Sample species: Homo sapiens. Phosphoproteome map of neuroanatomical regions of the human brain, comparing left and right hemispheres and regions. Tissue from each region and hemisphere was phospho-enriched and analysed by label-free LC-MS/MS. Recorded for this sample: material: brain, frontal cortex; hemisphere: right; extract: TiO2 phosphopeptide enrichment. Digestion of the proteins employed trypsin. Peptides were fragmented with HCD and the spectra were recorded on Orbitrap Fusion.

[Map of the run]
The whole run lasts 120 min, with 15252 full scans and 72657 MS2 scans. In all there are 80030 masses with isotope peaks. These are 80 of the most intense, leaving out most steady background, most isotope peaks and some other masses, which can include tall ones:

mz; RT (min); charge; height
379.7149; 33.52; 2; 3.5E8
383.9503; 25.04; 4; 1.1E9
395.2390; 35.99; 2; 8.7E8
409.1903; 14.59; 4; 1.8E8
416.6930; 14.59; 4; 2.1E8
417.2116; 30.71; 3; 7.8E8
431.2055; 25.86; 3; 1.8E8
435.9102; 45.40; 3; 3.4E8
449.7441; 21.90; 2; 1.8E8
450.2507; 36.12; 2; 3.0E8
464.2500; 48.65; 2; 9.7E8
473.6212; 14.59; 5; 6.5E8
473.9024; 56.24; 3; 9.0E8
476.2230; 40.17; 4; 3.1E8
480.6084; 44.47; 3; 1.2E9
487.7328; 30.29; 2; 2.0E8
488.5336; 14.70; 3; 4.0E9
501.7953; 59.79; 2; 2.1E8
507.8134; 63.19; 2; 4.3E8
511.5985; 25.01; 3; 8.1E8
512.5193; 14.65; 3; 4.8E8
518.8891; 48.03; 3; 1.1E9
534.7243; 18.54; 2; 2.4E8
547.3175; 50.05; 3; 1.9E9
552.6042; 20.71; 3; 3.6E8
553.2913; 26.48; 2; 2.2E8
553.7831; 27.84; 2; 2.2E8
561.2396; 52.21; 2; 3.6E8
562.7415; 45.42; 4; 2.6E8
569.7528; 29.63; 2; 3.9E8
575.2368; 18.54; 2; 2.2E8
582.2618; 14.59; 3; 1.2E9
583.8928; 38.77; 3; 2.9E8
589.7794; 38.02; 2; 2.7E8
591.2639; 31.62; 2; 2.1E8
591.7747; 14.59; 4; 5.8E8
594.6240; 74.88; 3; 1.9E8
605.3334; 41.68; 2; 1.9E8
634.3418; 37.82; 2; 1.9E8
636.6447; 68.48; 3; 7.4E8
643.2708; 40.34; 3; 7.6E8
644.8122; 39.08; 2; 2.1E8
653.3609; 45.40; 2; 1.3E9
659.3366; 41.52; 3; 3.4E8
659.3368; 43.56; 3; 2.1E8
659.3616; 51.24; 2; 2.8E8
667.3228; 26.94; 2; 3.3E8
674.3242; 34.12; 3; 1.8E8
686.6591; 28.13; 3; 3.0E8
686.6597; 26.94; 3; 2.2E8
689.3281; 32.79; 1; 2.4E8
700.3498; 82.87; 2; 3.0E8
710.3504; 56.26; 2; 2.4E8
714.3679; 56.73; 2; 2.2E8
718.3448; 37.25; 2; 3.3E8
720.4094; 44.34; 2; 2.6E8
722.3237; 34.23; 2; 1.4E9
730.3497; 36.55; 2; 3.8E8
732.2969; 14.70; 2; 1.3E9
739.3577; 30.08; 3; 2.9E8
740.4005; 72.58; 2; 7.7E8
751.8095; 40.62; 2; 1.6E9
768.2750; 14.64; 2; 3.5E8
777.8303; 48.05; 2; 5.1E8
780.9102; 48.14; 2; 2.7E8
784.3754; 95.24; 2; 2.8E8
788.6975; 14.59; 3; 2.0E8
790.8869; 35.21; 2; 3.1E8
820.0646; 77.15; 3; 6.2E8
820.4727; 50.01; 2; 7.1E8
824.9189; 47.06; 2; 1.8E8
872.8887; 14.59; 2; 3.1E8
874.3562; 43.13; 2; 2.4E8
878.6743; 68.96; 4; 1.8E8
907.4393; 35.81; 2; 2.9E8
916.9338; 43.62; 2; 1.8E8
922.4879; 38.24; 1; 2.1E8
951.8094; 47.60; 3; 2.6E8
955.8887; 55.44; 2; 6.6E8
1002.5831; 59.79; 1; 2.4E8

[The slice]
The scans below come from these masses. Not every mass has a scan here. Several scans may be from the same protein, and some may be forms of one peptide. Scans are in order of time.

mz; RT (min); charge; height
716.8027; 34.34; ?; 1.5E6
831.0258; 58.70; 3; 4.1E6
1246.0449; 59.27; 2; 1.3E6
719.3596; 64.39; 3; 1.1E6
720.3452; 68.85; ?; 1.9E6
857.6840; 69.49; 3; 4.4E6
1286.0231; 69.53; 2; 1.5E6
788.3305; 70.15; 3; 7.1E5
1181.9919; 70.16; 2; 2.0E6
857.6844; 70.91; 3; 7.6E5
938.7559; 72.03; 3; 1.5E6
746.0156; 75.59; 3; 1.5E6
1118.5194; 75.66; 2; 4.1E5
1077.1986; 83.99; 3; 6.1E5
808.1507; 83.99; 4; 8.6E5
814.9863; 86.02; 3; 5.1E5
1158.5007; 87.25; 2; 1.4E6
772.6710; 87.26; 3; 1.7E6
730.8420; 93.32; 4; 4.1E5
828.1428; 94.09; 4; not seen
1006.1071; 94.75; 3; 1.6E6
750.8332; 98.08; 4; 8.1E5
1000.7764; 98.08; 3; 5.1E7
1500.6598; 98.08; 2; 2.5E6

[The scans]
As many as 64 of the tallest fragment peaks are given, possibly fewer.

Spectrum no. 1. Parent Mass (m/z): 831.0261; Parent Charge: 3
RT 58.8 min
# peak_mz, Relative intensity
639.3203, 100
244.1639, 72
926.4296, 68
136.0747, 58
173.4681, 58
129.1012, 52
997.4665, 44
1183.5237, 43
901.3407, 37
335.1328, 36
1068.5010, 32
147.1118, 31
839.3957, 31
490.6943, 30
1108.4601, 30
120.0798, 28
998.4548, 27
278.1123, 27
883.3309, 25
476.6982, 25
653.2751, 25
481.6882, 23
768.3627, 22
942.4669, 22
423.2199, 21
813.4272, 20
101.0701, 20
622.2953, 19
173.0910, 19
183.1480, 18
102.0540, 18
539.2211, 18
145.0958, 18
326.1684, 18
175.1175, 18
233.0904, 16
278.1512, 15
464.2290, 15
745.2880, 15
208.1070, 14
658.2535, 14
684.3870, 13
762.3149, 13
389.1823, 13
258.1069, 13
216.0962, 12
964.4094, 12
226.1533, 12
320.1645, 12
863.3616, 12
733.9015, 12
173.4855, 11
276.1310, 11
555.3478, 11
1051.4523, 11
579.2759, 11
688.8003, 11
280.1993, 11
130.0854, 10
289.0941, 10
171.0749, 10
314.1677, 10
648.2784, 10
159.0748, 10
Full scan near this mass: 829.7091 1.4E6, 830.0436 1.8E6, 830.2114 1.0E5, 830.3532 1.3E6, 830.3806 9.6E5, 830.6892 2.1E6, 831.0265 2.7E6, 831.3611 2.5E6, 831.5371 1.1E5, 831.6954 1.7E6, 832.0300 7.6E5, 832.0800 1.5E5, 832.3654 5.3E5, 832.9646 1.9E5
Matched peaks: y(1) at 147.1118, y(2) at 278.1512, y(3) at 464.2290, b(5) at 555.3478, b(6) at 684.3870, b(7) at 813.4272, b(8) at 942.4669, y(1)-H2O at 129.1012, y(1)-NH3 at 130.0854, y(5)-H3PO4 at 648.2784, y(6)-H3PO4 at 762.3149, y(7)-H3PO4 at 863.3616, y(8)-H3PO4 at 964.4094, y(9)-H3PO4 at 1051.4523, y(10)-H3PO4 at 1108.4601, Q immonium at 101.0701, E immonium at 102.0540
Rank 1: KIAELEEEQSQGSTTNS(+79.97)DWMK
Probability: 98%

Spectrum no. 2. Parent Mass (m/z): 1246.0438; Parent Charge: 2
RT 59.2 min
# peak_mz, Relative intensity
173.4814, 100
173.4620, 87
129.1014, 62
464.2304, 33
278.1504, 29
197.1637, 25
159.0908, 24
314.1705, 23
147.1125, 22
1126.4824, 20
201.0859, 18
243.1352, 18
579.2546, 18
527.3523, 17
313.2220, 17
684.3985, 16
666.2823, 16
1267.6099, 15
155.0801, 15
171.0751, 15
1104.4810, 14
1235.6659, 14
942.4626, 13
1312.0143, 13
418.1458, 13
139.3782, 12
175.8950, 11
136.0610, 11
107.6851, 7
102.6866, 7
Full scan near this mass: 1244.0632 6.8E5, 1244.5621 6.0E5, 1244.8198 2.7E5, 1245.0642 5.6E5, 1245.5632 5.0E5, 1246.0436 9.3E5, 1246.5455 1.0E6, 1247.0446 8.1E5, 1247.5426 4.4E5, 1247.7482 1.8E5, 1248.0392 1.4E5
The same neutral mass as scan 1, in a different charge state and at about the same time. A modification may sit on another residue here, which would move the fragments between the two sites. The peaks in common include scan 1's b(6), b(8), y(1), y(2) and y(3).
Matched peaks: y(1) at 147.1125, y(2) at 278.1504, y(3) at 464.2304, y(4) at 579.2546, y(5) at 666.2823, y(10) at 1126.4824, b(3) at 313.2220, b(6) at 684.3985, b(8) at 942.4626, y(1)-H2O at 129.1014, b(11)-H3PO4 at 1267.6099, int. IAE at 314.1705, W immonium at 159.0908
Rank 1: KIAELEEEQS(+79.97)QGSTTNSDWMK
Probability: 75%
Other candidates: KIAELEEEQSQGS(+79.97)TTNSDWMK (prob. 5%)
Positional isomers that this scan does not fully resolve.

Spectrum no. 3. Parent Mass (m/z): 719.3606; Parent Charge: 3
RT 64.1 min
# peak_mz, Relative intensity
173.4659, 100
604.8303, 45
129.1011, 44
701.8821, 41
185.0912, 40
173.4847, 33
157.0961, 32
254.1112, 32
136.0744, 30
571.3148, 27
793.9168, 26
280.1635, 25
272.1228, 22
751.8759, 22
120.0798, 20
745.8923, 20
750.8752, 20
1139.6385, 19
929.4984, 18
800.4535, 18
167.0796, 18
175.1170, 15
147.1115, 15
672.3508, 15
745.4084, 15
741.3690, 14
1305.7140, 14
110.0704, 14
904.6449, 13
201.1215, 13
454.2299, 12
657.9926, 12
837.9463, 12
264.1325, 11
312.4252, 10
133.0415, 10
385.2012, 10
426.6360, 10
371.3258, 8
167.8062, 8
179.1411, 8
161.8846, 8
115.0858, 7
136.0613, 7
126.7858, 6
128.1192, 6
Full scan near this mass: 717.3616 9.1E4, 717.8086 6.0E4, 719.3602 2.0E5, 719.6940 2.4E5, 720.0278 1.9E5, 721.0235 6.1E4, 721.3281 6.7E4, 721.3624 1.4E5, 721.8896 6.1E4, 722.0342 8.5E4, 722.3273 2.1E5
Matched peaks: y(1) at 175.1170, y(5) at 571.3148, y(6) at 672.3508, y(7) at 800.4535, y(8) at 929.4984, y(10) at 1139.6385, y(13)++ at 750.8752, y(18)+++ at 657.9926, b(2) at 185.0912, b(3) at 272.1228, b(4) at 385.2012, y(11)-H3PO4++ at 604.8303, y(12)-H3PO4 at 1305.7140, y(13)-H3PO4++ at 701.8821, y(14)-H3PO4++ at 745.4084, y(15)-H3PO4++ at 793.9168, b(2)-H2O at 167.0796, b(3)-H2O at 254.1112, b(5)-H2O at 454.2299, a(2) at 157.0961, int. SL at 201.1215
Rank 1: SPSLSPSPPS(+79.97)PLEKTPLGER
Probability: 99%

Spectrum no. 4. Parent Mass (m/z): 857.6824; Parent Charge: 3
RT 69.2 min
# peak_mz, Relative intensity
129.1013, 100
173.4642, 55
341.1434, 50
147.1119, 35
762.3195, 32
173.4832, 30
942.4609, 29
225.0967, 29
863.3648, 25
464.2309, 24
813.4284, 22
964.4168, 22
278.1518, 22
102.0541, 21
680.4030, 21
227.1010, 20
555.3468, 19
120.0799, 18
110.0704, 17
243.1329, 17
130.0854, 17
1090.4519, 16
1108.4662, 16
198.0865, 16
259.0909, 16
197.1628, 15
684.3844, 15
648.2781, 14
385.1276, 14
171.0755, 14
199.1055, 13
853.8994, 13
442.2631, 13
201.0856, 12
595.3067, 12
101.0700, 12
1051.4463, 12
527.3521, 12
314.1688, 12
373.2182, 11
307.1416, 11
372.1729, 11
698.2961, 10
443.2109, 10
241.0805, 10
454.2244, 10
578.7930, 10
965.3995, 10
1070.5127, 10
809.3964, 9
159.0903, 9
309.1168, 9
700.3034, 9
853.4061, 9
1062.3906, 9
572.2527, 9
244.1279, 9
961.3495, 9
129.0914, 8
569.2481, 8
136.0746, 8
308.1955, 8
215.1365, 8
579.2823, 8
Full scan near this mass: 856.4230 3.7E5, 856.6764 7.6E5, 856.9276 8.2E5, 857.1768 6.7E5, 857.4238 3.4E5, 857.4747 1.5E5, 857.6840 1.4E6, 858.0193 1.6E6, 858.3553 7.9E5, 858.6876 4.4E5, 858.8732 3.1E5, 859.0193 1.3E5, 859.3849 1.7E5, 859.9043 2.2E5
Compared with scan 1, this peptide measures about 79.97 Da heavier. The peaks in common include that scan's b(5), b(6), b(7), y(1), y(2) and y(3).
Matched peaks: y(1) at 147.1119, y(2) at 278.1518, y(3) at 464.2309, y(7) at 961.3495, y(8) at 1062.3906, b(4) at 442.2631, b(5) at 555.3468, b(6) at 684.3844, b(7) at 813.4284, y(1)-H2O at 129.1013, y(1)-NH3 at 130.0854, y(5)-H3PO4 at 648.2781, y(6)-H3PO4 at 762.3195, y(7)-H3PO4 at 863.3648, y(8)-H3PO4 at 964.4168, y(9)-H3PO4 at 1051.4463, y(10)-H3PO4 at 1108.4662, a(5) at 527.3521, int. IAE at 314.1688, int. ELE at 372.1729, int. AELE at 443.2109, Q immonium at 101.0700, E immonium at 102.0541, W immonium at 159.0903
Rank 1: KIAELEEEQS(+79.97)QGSTTNS(+79.97)DWMK
Probability: 98%

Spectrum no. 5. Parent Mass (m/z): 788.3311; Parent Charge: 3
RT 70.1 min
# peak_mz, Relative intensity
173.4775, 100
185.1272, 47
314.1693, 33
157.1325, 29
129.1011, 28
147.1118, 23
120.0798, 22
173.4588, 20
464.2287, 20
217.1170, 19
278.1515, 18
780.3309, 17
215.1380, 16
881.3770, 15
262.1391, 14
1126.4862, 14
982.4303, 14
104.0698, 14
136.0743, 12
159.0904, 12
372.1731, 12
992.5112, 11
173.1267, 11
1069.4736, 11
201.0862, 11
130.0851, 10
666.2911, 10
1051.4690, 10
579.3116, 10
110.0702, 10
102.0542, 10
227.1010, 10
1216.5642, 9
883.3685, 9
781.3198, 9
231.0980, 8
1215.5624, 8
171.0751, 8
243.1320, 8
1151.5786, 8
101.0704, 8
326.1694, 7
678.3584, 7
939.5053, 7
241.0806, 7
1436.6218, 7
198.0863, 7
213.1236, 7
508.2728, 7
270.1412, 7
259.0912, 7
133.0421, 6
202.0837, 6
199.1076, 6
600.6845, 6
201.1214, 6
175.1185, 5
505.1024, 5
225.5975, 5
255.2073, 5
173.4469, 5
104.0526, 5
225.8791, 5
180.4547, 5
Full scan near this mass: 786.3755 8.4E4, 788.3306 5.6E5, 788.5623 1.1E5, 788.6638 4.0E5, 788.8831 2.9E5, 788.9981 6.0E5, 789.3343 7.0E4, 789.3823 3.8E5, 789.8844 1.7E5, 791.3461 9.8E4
Relative to scan 1, this peptide measures about 128.09 Da lighter. Shared peaks include scan 1's y(1), y(2) and y(3).
Matched peaks: y(1) at 147.1118, y(2) at 278.1515, y(3) at 464.2287, y(5) at 666.2911, y(6) at 780.3309, y(7) at 881.3770, y(8) at 982.4303, y(10) at 1126.4862, b(2) at 185.1272, b(3) at 314.1693, y(1)-H2O at 129.1011, y(1)-NH3 at 130.0851, a(2) at 157.1325, int. ELE at 372.1731, Q immonium at 101.0704, E immonium at 102.0542, M immonium at 104.0526, W immonium at 159.0904
Rank 1: IAELEEEQS(+79.97)QGSTTNSDWMK
Probability: 98%

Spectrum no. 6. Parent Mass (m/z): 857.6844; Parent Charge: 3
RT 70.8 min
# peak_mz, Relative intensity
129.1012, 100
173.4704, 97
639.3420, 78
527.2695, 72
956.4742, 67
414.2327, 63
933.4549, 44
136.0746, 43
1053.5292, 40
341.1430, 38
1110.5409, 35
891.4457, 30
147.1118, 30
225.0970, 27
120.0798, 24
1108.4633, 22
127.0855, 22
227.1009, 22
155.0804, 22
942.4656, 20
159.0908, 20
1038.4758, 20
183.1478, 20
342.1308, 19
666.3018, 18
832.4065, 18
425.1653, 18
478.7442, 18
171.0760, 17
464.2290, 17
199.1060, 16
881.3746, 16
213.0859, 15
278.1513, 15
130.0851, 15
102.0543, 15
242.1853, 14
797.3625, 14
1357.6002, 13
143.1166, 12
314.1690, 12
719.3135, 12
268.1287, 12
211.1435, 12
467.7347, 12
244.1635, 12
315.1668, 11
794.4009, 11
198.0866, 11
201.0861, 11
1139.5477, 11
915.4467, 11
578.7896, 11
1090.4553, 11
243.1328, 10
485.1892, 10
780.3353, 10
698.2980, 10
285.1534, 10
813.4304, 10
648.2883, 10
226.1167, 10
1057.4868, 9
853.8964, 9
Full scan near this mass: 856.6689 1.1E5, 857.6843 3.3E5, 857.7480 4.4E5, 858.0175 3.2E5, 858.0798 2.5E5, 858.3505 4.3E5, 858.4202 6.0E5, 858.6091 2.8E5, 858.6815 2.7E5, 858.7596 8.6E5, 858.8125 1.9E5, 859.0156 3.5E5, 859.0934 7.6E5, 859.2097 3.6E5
The same precursor as scan 4, but 2 min later. A modification may sit on another residue here, which would move the fragments between the two sites. Shared peaks include that scan's b(7), y(1), y(2) and y(3).
Matched peaks: y(1) at 147.1118, y(2) at 278.1513, y(3) at 464.2290, y(6) at 780.3353, y(7) at 881.3746, b(2) at 242.1853, b(7) at 813.4304, b(8) at 942.4656, y(1)-H2O at 129.1012, y(1)-NH3 at 130.0851, y(10)-H3PO4 at 1108.4633, b(10)-H3PO4 at 1139.5477, E immonium at 102.0543, W immonium at 159.0908
Rank 1: KIAELEEEQS(+79.97)QGS(+79.97)TTNSDWMK
Probability: 75%
Other candidates: KIAELEEEQS(+79.97)QGST(+79.97)TNSDWMK (prob. 20%)
Positional isomers that this scan does not fully resolve.

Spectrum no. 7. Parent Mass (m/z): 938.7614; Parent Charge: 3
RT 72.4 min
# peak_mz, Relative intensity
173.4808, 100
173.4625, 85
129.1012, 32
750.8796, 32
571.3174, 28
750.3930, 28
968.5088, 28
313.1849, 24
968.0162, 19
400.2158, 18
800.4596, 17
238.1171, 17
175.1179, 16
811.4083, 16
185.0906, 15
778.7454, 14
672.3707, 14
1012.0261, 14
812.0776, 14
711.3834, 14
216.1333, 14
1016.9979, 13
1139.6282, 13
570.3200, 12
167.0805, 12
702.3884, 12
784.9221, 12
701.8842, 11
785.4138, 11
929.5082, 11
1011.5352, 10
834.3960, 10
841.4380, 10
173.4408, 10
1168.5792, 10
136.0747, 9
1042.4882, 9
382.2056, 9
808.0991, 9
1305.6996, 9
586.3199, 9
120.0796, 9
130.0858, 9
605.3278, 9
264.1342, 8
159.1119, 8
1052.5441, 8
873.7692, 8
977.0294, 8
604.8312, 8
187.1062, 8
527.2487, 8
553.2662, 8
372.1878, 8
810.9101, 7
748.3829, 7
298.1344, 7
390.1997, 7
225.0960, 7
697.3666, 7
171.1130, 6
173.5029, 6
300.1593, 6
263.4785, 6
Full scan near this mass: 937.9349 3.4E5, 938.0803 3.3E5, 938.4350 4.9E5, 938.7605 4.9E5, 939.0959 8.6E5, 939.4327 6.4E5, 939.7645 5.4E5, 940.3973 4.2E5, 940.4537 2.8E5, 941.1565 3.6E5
Matched peaks: y(1) at 175.1179, y(5) at 571.3174, y(6) at 672.3707, y(7) at 800.4596, y(8) at 929.5082, y(10) at 1139.6282, y(10)++ at 570.3200, y(13)++ at 750.8796, b(2) at 187.1062, b(6) at 586.3199, y(11)-H3PO4++ at 604.8312, y(12)-H3PO4 at 1305.6996, y(13)-H3PO4++ at 701.8842, a(2) at 159.1119, int. PSK at 313.1849, int. SPSK at 400.2158, y(11)-H3PO4++ iso1 at 605.3278, y(13)-H3PO4++ iso1 at 702.3884
Rank 1: VSPSKSPSLS(+79.97)PS(+79.97)PPS(+79.97)PLEKTPLGER
Probability: 45%
Other candidates: VSPSKSPS(+79.97)LSPS(+79.97)PPS(+79.97)PLEKTPLGER (prob. 15%); VSPSKSPS(+79.97)LS(+79.97)PSPPS(+79.97)PLEKTPLGER (prob. 10%); VSPSKS(+79.97)PSLSPS(+79.97)PPS(+79.97)PLEKTPLGER (prob. 5%)
Positional isomers that this scan does not fully resolve.

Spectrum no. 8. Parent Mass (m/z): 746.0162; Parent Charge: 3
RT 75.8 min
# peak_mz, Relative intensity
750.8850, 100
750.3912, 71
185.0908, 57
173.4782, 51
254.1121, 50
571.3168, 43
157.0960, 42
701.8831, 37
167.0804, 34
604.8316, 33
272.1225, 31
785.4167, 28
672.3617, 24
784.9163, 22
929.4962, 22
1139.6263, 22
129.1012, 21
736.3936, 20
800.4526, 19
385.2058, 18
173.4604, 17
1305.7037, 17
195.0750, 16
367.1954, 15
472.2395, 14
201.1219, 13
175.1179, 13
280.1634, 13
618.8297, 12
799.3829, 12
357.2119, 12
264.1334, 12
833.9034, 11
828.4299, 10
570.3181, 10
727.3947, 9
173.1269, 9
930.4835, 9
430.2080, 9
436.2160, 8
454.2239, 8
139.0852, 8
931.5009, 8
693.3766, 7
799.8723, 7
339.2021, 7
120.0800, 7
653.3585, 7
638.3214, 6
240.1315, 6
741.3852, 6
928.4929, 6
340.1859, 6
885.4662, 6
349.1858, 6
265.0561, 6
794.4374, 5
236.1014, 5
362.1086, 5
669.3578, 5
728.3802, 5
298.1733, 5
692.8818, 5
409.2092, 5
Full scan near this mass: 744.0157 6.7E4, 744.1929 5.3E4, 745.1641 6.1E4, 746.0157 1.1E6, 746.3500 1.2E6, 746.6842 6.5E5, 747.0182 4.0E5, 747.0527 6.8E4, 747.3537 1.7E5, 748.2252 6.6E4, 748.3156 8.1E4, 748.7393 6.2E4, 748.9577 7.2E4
Against scan 3, this peptide measures about 79.97 Da heavier. Recurring here: that scan's b(3), b(4), y(1), y(5), y(6), y(7), y(8) and y(10).
Matched peaks: y(1) at 175.1179, y(5) at 571.3168, y(6) at 672.3617, y(7) at 800.4526, y(8) at 929.4962, y(10) at 1139.6263, y(10)++ at 570.3181, b(2) at 185.0908, b(3) at 272.1225, b(4) at 385.2058, b(5) at 472.2395, y(11)-H3PO4++ at 604.8316, y(12)-H3PO4 at 1305.7037, y(12)-H3PO4++ at 653.3585, y(13)-H3PO4++ at 701.8831, y(15)-H3PO4++ at 833.9034, b(2)-H2O at 167.0804, b(3)-H2O at 254.1121, b(4)-H2O at 367.1954, b(5)-H2O at 454.2239, b(7)-H3PO4 at 638.3214, a(2) at 157.0960, a(4) at 357.2119, int. SL-CO at 173.1269, int. SL at 201.1219, int. PS(+79.97) at 265.0561, int. PSL-H2O at 280.1634, int. PSL at 298.1733, int. PLE at 340.1859, int. PS(+79.97)P at 362.1086
Rank 1: SPSLSPS(+79.97)PPS(+79.97)PLEKTPLGER
Probability: 95%

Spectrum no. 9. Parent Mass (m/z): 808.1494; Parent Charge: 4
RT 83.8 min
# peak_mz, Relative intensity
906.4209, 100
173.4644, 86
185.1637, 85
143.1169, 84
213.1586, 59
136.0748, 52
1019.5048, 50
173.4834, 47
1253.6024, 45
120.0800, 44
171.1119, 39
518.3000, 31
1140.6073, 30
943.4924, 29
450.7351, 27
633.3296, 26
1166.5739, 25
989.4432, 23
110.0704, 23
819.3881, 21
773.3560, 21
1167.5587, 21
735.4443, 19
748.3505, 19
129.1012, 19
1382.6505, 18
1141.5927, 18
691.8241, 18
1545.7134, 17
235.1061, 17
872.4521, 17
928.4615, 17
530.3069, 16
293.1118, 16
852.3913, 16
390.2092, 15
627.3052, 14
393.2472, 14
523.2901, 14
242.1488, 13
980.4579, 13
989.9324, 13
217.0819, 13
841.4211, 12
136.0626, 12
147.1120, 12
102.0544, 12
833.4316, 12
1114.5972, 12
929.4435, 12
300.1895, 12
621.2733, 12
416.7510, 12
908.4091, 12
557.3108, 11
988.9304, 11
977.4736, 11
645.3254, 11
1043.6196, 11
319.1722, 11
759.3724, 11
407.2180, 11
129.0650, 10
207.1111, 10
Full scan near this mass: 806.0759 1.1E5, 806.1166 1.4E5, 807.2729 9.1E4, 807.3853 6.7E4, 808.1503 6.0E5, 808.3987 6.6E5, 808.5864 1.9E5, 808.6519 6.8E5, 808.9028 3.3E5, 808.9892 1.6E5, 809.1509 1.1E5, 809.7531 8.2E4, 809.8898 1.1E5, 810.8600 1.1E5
Matched peaks: y(3) at 319.1722, y(4) at 390.2092, y(5) at 518.3000, y(6) at 633.3296, y(7) at 748.3505, y(8) at 819.3881, y(9) at 906.4209, y(10) at 1019.5048, y(11) at 1166.5739, y(12) at 1253.6024, y(12)++ at 627.3052, y(13) at 1382.6505, y(13)++ at 691.8241, y(14) at 1545.7134, y(14)++ at 773.3560, y(16)++ at 852.3913, y(19)++ at 988.9304, y(27)+++ at 977.4736, b(2) at 213.1586, b(3) at 300.1895, b(7) at 833.4316, b(10) at 1140.6073, y(17)-NH3++ at 908.4091, b(7)-H3PO4 at 735.4443, b(8)-H3PO4++ at 416.7510, b(18)-NH3++ at 980.4579, a(2) at 185.1637, int. IG-CO at 143.1169, int. IG at 171.1119, int. AY-CO at 207.1111, int. SE at 217.0819, int. AY at 235.1061, int. YE at 293.1118, E immonium at 102.0544, F immonium at 120.0800, Y immonium at 136.0748
Rank 1: VLSPLRS(+79.97)PPLIGSESAYESFLSADDKASGR
Probability: 95%

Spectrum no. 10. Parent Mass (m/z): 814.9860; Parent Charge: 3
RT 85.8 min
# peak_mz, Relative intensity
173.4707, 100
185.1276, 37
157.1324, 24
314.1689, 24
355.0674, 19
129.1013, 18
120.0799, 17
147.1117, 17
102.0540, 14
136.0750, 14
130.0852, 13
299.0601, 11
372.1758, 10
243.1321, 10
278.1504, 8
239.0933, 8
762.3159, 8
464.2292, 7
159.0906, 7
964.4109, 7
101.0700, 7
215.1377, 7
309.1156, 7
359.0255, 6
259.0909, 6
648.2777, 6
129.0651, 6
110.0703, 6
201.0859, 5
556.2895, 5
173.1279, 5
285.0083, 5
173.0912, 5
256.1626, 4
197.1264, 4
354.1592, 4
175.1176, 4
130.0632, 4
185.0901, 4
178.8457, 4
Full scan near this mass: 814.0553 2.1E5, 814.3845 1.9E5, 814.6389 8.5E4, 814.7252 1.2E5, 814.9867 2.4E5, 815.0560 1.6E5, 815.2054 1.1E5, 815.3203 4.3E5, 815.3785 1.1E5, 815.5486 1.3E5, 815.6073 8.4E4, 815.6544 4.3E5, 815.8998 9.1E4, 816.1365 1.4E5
Matched peaks: y(1) at 147.1117, y(2) at 278.1504, y(3) at 464.2292, b(2) at 185.1276, b(3) at 314.1689, b(5) at 556.2895, y(1)-H2O at 129.1013, y(1)-NH3 at 130.0852, y(5)-H3PO4 at 648.2777, y(6)-H3PO4 at 762.3159, y(8)-H3PO4 at 964.4109, a(2) at 157.1324, int. ELE at 372.1758, Q immonium at 101.0700, E immonium at 102.0540, W immonium at 159.0906
Rank 1: IAELEEEQS(+79.97)QGSTTNS(+79.97)DWMK
Probability: 50%
Other candidates: IAELEEEQSQGS(+79.97)TTNS(+79.97)DWMK (prob. 35%)
Positional isomers that this scan does not fully resolve.

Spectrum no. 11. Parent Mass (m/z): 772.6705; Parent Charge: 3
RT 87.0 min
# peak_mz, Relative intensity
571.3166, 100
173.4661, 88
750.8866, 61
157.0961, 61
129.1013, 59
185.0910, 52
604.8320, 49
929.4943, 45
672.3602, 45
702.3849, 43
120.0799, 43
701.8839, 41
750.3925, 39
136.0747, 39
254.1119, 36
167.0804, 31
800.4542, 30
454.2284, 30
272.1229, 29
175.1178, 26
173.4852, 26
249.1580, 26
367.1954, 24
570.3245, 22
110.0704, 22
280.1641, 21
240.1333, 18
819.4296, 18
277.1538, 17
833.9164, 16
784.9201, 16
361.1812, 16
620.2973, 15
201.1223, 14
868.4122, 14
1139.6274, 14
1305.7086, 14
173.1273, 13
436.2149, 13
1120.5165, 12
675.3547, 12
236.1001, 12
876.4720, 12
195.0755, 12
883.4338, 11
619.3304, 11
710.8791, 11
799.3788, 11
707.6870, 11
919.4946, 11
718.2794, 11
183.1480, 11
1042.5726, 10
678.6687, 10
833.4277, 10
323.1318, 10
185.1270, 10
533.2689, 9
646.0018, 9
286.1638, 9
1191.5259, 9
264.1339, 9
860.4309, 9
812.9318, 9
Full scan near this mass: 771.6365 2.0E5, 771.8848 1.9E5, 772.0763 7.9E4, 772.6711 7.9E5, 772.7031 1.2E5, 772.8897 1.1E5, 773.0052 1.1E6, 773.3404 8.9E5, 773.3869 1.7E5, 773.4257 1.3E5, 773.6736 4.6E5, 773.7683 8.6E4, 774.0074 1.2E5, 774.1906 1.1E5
Relative to scan 8, this peptide measures about 79.96 Da heavier. Recurring here: that scan's b(3), y(1), y(5), y(6), y(7), y(8), y(10) and y(10)++.
Matched peaks: y(1) at 175.1178, y(3) at 361.1812, y(5) at 571.3166, y(5)++ at 286.1638, y(6) at 672.3602, y(7) at 800.4542, y(8) at 929.4943, y(9) at 1042.5726, y(10) at 1139.6274, y(10)++ at 570.3245, y(13)++ at 750.8866, b(2) at 185.0910, b(3) at 272.1229, y(5)-H2O++ at 277.1538, y(11)-H3PO4++ at 604.8320, y(12)-H3PO4 at 1305.7086, y(13)-H3PO4++ at 701.8839, y(15)-H3PO4++ at 833.9164, b(2)-H2O at 167.0804, b(3)-H2O at 254.1119, b(4)-H2O at 367.1954, b(5)-H3PO4 at 454.2284, b(7)-H3PO4 at 718.2794, a(2) at 157.0961, int. SL-CO at 173.1273, int. SL at 201.1223, y(13)-H3PO4++ iso1 at 702.3849
Rank 1: SPSLS(+79.97)PS(+79.97)PPS(+79.97)PLEKTPLGER
Probability: 90%

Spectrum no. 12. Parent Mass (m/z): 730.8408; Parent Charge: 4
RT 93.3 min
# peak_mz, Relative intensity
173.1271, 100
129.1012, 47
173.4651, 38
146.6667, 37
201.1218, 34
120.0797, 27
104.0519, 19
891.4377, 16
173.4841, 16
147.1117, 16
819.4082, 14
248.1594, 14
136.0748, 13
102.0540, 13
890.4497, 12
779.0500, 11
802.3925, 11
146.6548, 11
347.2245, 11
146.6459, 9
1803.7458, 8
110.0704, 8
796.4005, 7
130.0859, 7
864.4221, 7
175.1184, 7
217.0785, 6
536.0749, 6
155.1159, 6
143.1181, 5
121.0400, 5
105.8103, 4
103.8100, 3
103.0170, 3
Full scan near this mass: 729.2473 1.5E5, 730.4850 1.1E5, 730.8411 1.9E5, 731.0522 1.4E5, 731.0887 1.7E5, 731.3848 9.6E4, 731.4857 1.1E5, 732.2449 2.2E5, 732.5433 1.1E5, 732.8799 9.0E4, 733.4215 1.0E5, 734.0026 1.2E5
Matched peaks: y(1) at 147.1117, y(2) at 248.1594, y(3) at 347.2245, y(7) at 819.4082, y(8) at 890.4497, y(20)+++ at 779.0500, b(2) at 201.1218, y(1)-H2O at 129.1012, y(1)-NH3 at 130.0859, y(7)-NH3 at 802.3925, a(2) at 173.1271, E immonium at 102.0540, M immonium at 104.0519, F immonium at 120.0797
Rank 1: SLMSS(+79.97)PEDLTKDFEELKAEEVDVTK
Probability: 65%
Other candidates: SLMS(+79.97)SPEDLTKDFEELKAEEVDVTK (prob. 15%); SLMSSPEDLT(+79.97)KDFEELKAEEVDVTK (prob. 5%)
Positional isomers that this scan does not fully resolve.

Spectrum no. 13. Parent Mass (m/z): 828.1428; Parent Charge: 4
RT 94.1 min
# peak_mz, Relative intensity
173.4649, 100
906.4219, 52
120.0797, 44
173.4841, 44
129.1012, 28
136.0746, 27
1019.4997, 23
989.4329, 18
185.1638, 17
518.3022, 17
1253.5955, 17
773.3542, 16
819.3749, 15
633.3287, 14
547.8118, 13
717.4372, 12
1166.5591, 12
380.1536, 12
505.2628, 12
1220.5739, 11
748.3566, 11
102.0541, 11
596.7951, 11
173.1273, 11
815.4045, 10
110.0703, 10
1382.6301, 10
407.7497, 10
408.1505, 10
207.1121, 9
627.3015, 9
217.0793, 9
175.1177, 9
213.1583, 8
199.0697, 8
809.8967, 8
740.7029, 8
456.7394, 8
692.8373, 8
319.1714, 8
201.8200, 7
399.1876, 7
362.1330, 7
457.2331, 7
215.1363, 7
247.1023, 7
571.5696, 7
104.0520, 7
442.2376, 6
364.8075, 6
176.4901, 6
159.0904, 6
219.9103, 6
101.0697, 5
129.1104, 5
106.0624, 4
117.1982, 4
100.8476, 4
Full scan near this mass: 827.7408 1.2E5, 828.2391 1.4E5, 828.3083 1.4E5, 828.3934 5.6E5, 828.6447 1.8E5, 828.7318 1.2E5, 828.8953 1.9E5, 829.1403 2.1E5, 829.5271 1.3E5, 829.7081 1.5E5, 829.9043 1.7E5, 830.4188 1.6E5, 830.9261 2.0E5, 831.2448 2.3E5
Against scan 9, the neutral mass is about 79.97 Da heavier. Recurring here: scan 9's y(8), y(9), y(10), y(11), y(12), y(12)++, y(13) and y(14)++. Shifted by that mass: scan 9's b(3) to 380.1536, b(10) to 1220.5739.
Matched peaks: y(1) at 175.1177, y(3) at 319.1714, y(5) at 518.3022, y(6) at 633.3287, y(7) at 748.3566, y(8) at 819.3749, y(9) at 906.4219, y(10) at 1019.4997, y(11) at 1166.5591, y(12) at 1253.5955, y(12)++ at 627.3015, y(13) at 1382.6301, y(14)++ at 773.3542, b(2) at 213.1583, b(3) at 380.1536, b(10) at 1220.5739, b(7)-H3PO4 at 815.4045, b(8)-H3PO4++ at 456.7394, b(9)-H3PO4++ at 505.2628, a(2) at 185.1638, int. SE-H2O at 199.0697, int. SE at 217.0793, E immonium at 102.0541, F immonium at 120.0797, Y immonium at 136.0746
Rank 1: VLS(+79.97)PLRS(+79.97)PPLIGSESAYESFLSADDKASGR
Probability: 98%

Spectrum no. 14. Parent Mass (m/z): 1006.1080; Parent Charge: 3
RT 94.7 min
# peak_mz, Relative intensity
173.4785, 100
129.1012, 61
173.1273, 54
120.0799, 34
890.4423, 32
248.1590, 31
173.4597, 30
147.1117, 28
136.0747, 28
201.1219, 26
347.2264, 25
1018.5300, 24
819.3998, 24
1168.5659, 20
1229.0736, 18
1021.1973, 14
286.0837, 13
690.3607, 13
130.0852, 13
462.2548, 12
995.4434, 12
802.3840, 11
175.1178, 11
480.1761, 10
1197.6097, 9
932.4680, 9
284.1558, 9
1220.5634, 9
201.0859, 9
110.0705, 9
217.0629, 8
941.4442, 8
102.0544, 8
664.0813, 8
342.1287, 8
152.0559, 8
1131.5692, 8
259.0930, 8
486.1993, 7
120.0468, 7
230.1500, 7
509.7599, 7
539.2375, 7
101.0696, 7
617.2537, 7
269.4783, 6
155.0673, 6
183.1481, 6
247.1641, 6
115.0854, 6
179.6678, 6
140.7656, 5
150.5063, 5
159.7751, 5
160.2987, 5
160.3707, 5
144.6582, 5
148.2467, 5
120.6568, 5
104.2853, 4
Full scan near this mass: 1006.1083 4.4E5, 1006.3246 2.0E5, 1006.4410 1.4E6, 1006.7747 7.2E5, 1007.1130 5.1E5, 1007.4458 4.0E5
Matched peaks: y(1) at 147.1117, y(2) at 248.1590, y(3) at 347.2264, y(4) at 462.2548, y(6) at 690.3607, y(7) at 819.3998, y(8) at 890.4423, y(9) at 1018.5300, b(2) at 201.1219, y(1)-H2O at 129.1012, y(1)-NH3 at 130.0852, y(2)-H2O at 230.1500, y(7)-NH3 at 802.3840, y(16)-NH3++ at 932.4680, b(3)-CH4SO at 284.1558, a(2) at 173.1273, int. PED at 342.1287, E immonium at 102.0544, F immonium at 120.0799
Rank 1: SLM(+15.99)S(+79.97)S(+79.97)PEDLTKDFEELKAEEVDVTK
Probability: 60%
Other candidates: SLM(+15.99)SS(+79.97)PEDLT(+79.97)KDFEELKAEEVDVTK (prob. 20%); SLM(+15.99)S(+79.97)SPEDLT(+79.97)KDFEELKAEEVDVTK (prob. 5%)
Positional isomers that this scan does not fully resolve.

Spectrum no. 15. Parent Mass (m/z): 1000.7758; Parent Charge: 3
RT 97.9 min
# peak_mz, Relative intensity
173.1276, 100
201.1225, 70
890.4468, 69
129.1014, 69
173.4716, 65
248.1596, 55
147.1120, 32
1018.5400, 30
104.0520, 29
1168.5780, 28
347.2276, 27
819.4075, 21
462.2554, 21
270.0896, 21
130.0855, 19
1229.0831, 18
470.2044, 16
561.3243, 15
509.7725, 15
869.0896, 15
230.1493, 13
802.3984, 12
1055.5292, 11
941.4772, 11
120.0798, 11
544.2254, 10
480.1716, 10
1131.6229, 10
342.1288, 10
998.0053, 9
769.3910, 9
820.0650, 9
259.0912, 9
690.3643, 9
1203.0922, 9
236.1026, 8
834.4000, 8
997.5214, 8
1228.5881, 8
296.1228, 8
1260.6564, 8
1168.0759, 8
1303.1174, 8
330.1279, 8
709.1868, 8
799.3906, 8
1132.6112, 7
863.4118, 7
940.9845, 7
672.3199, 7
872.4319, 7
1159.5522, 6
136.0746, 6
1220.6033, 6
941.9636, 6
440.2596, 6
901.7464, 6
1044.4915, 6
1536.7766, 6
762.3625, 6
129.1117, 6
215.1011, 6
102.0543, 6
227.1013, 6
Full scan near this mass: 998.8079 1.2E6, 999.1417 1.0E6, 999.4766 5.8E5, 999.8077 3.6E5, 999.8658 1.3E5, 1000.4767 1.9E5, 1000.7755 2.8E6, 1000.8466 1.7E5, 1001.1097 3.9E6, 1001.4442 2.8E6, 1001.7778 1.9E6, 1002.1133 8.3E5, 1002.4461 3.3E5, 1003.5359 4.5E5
Matched peaks: y(1) at 147.1120, y(2) at 248.1596, y(3) at 347.2276, y(4) at 462.2554, y(5) at 561.3243, y(6) at 690.3643, y(7) at 819.4075, y(8) at 890.4468, y(9) at 1018.5400, y(9)++ at 509.7725, y(10) at 1131.6229, y(11) at 1260.6564, y(13) at 1536.7766, y(16)++ at 940.9845, y(17)++ at 997.5214, y(20)++ at 1168.0759, b(2) at 201.1225, y(1)-H2O at 129.1014, y(1)-NH3 at 130.0855, y(2)-H2O at 230.1493, y(8)-H2O at 872.4319, a(2) at 173.1276, int. VD at 215.1011, int. PE at 227.1013, int. EE at 259.0912, int. AEE at 330.1279, int. PED at 342.1288, E immonium at 102.0543, M immonium at 104.0520, F immonium at 120.0798
Rank 1: SLMS(+79.97)S(+79.97)PEDLTKDFEELKAEEVDVTK
Probability: 95%

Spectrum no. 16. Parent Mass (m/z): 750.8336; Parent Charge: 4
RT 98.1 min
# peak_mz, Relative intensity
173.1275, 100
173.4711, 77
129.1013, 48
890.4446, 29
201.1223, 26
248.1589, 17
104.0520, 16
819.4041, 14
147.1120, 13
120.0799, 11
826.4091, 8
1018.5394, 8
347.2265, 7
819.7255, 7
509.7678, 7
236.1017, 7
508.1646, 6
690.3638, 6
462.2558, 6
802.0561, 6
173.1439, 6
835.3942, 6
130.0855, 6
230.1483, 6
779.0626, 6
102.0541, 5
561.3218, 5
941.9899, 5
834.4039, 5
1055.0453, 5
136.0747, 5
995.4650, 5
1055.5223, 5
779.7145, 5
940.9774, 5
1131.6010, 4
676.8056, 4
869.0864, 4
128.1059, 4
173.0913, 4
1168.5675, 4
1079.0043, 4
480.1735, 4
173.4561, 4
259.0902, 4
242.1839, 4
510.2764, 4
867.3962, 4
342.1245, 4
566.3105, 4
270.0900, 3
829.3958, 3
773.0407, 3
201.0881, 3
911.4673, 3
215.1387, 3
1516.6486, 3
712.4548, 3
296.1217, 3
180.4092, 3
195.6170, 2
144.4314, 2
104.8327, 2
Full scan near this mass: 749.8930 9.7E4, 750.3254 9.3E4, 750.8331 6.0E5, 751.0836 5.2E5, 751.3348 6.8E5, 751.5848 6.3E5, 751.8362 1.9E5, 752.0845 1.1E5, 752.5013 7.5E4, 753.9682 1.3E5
Same neutral mass as scan 15, in a different charge state and at about the same time. Shared peaks include scan 15's y(4), y(5), y(6), y(7), y(8), y(9), y(9)++ and y(16)++.
Matched peaks: y(1) at 147.1120, y(2) at 248.1589, y(3) at 347.2265, y(4) at 462.2558, y(5) at 561.3218, y(6) at 690.3638, y(7) at 819.4041, y(8) at 890.4446, y(9) at 1018.5394, y(9)++ at 509.7678, y(10)++ at 566.3105, y(14)++ at 826.4091, y(16)++ at 940.9774, y(18)++ at 1055.0453, y(20)+++ at 779.0626, b(2) at 201.1223, y(1)-H2O at 129.1013, y(1)-NH3 at 130.0855, y(2)-H2O at 230.1483, a(2) at 173.1275, int. AE-CO at 173.0913, int. AE at 201.0881, int. LT at 215.1387, int. LK at 242.1839, int. EE at 259.0902, E immonium at 102.0541, M immonium at 104.0520, F immonium at 120.0799
Rank 1: SLMS(+79.97)S(+79.97)PEDLTKDFEELKAEEVDVTK
Probability: 90%

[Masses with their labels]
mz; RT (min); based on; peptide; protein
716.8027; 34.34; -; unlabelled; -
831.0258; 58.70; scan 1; KIAELEEEQSQGSTTNS(+79.97)DWMK; MAP1B
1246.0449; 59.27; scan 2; KIAELEEEQS(+79.97)QGSTTNSDWMK (site uncertain); MAP1B
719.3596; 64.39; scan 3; SPSLSPSPPS(+79.97)PLEKTPLGER; MAP1B
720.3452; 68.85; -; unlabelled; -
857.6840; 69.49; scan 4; KIAELEEEQS(+79.97)QGSTTNS(+79.97)DWMK; MAP1B
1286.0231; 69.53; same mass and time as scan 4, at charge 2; KIAELEEEQS(+79.97)QGSTTNS(+79.97)DWMK; MAP1B
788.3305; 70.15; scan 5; IAELEEEQS(+79.97)QGSTTNSDWMK; MAP1B
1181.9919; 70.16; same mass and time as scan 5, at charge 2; IAELEEEQS(+79.97)QGSTTNSDWMK; MAP1B
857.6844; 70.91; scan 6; KIAELEEEQS(+79.97)QGS(+79.97)TTNSDWMK (site uncertain); MAP1B
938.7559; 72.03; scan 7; VSPSKSPSLS(+79.97)PS(+79.97)PPS(+79.97)PLEKTPLGER (only a guess); MAP1B, if the peptide is right
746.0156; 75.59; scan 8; SPSLSPS(+79.97)PPS(+79.97)PLEKTPLGER; MAP1B
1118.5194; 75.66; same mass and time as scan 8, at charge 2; SPSLSPS(+79.97)PPS(+79.97)PLEKTPLGER; MAP1B
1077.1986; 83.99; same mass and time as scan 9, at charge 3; VLSPLRS(+79.97)PPLIGSESAYESFLSADDKASGR; MAP1B
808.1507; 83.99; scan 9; VLSPLRS(+79.97)PPLIGSESAYESFLSADDKASGR; MAP1B
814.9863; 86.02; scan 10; IAELEEEQS(+79.97)QGSTTNS(+79.97)DWMK (site uncertain); MAP1B
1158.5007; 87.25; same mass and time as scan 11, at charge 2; SPSLS(+79.97)PS(+79.97)PPS(+79.97)PLEKTPLGER; MAP1B
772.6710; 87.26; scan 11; SPSLS(+79.97)PS(+79.97)PPS(+79.97)PLEKTPLGER; MAP1B
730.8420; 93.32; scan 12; SLMSS(+79.97)PEDLTKDFEELKAEEVDVTK (site uncertain); MAP1B
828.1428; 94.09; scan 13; VLS(+79.97)PLRS(+79.97)PPLIGSESAYESFLSADDKASGR; MAP1B
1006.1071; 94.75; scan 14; SLM(+15.99)S(+79.97)S(+79.97)PEDLTKDFEELKAEEVDVTK (site uncertain); MAP1B
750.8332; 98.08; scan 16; SLMS(+79.97)S(+79.97)PEDLTKDFEELKAEEVDVTK; MAP1B
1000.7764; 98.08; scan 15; SLMS(+79.97)S(+79.97)PEDLTKDFEELKAEEVDVTK; MAP1B
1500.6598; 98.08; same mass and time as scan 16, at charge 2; SLMS(+79.97)S(+79.97)PEDLTKDFEELKAEEVDVTK; MAP1B

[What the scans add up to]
- Scans 1, 2, 3, 4, 5, 6, 8, 9, 10, 11, 12, 13, 14, 15 and 16: 5 peptides of Microtubule-associated protein 1B (MAP1B, P46821). These scans cover residues 327-347, 828-852, 1256-1275 and 1394-1423 of its 2468 residues. Scan 7 may belong here too.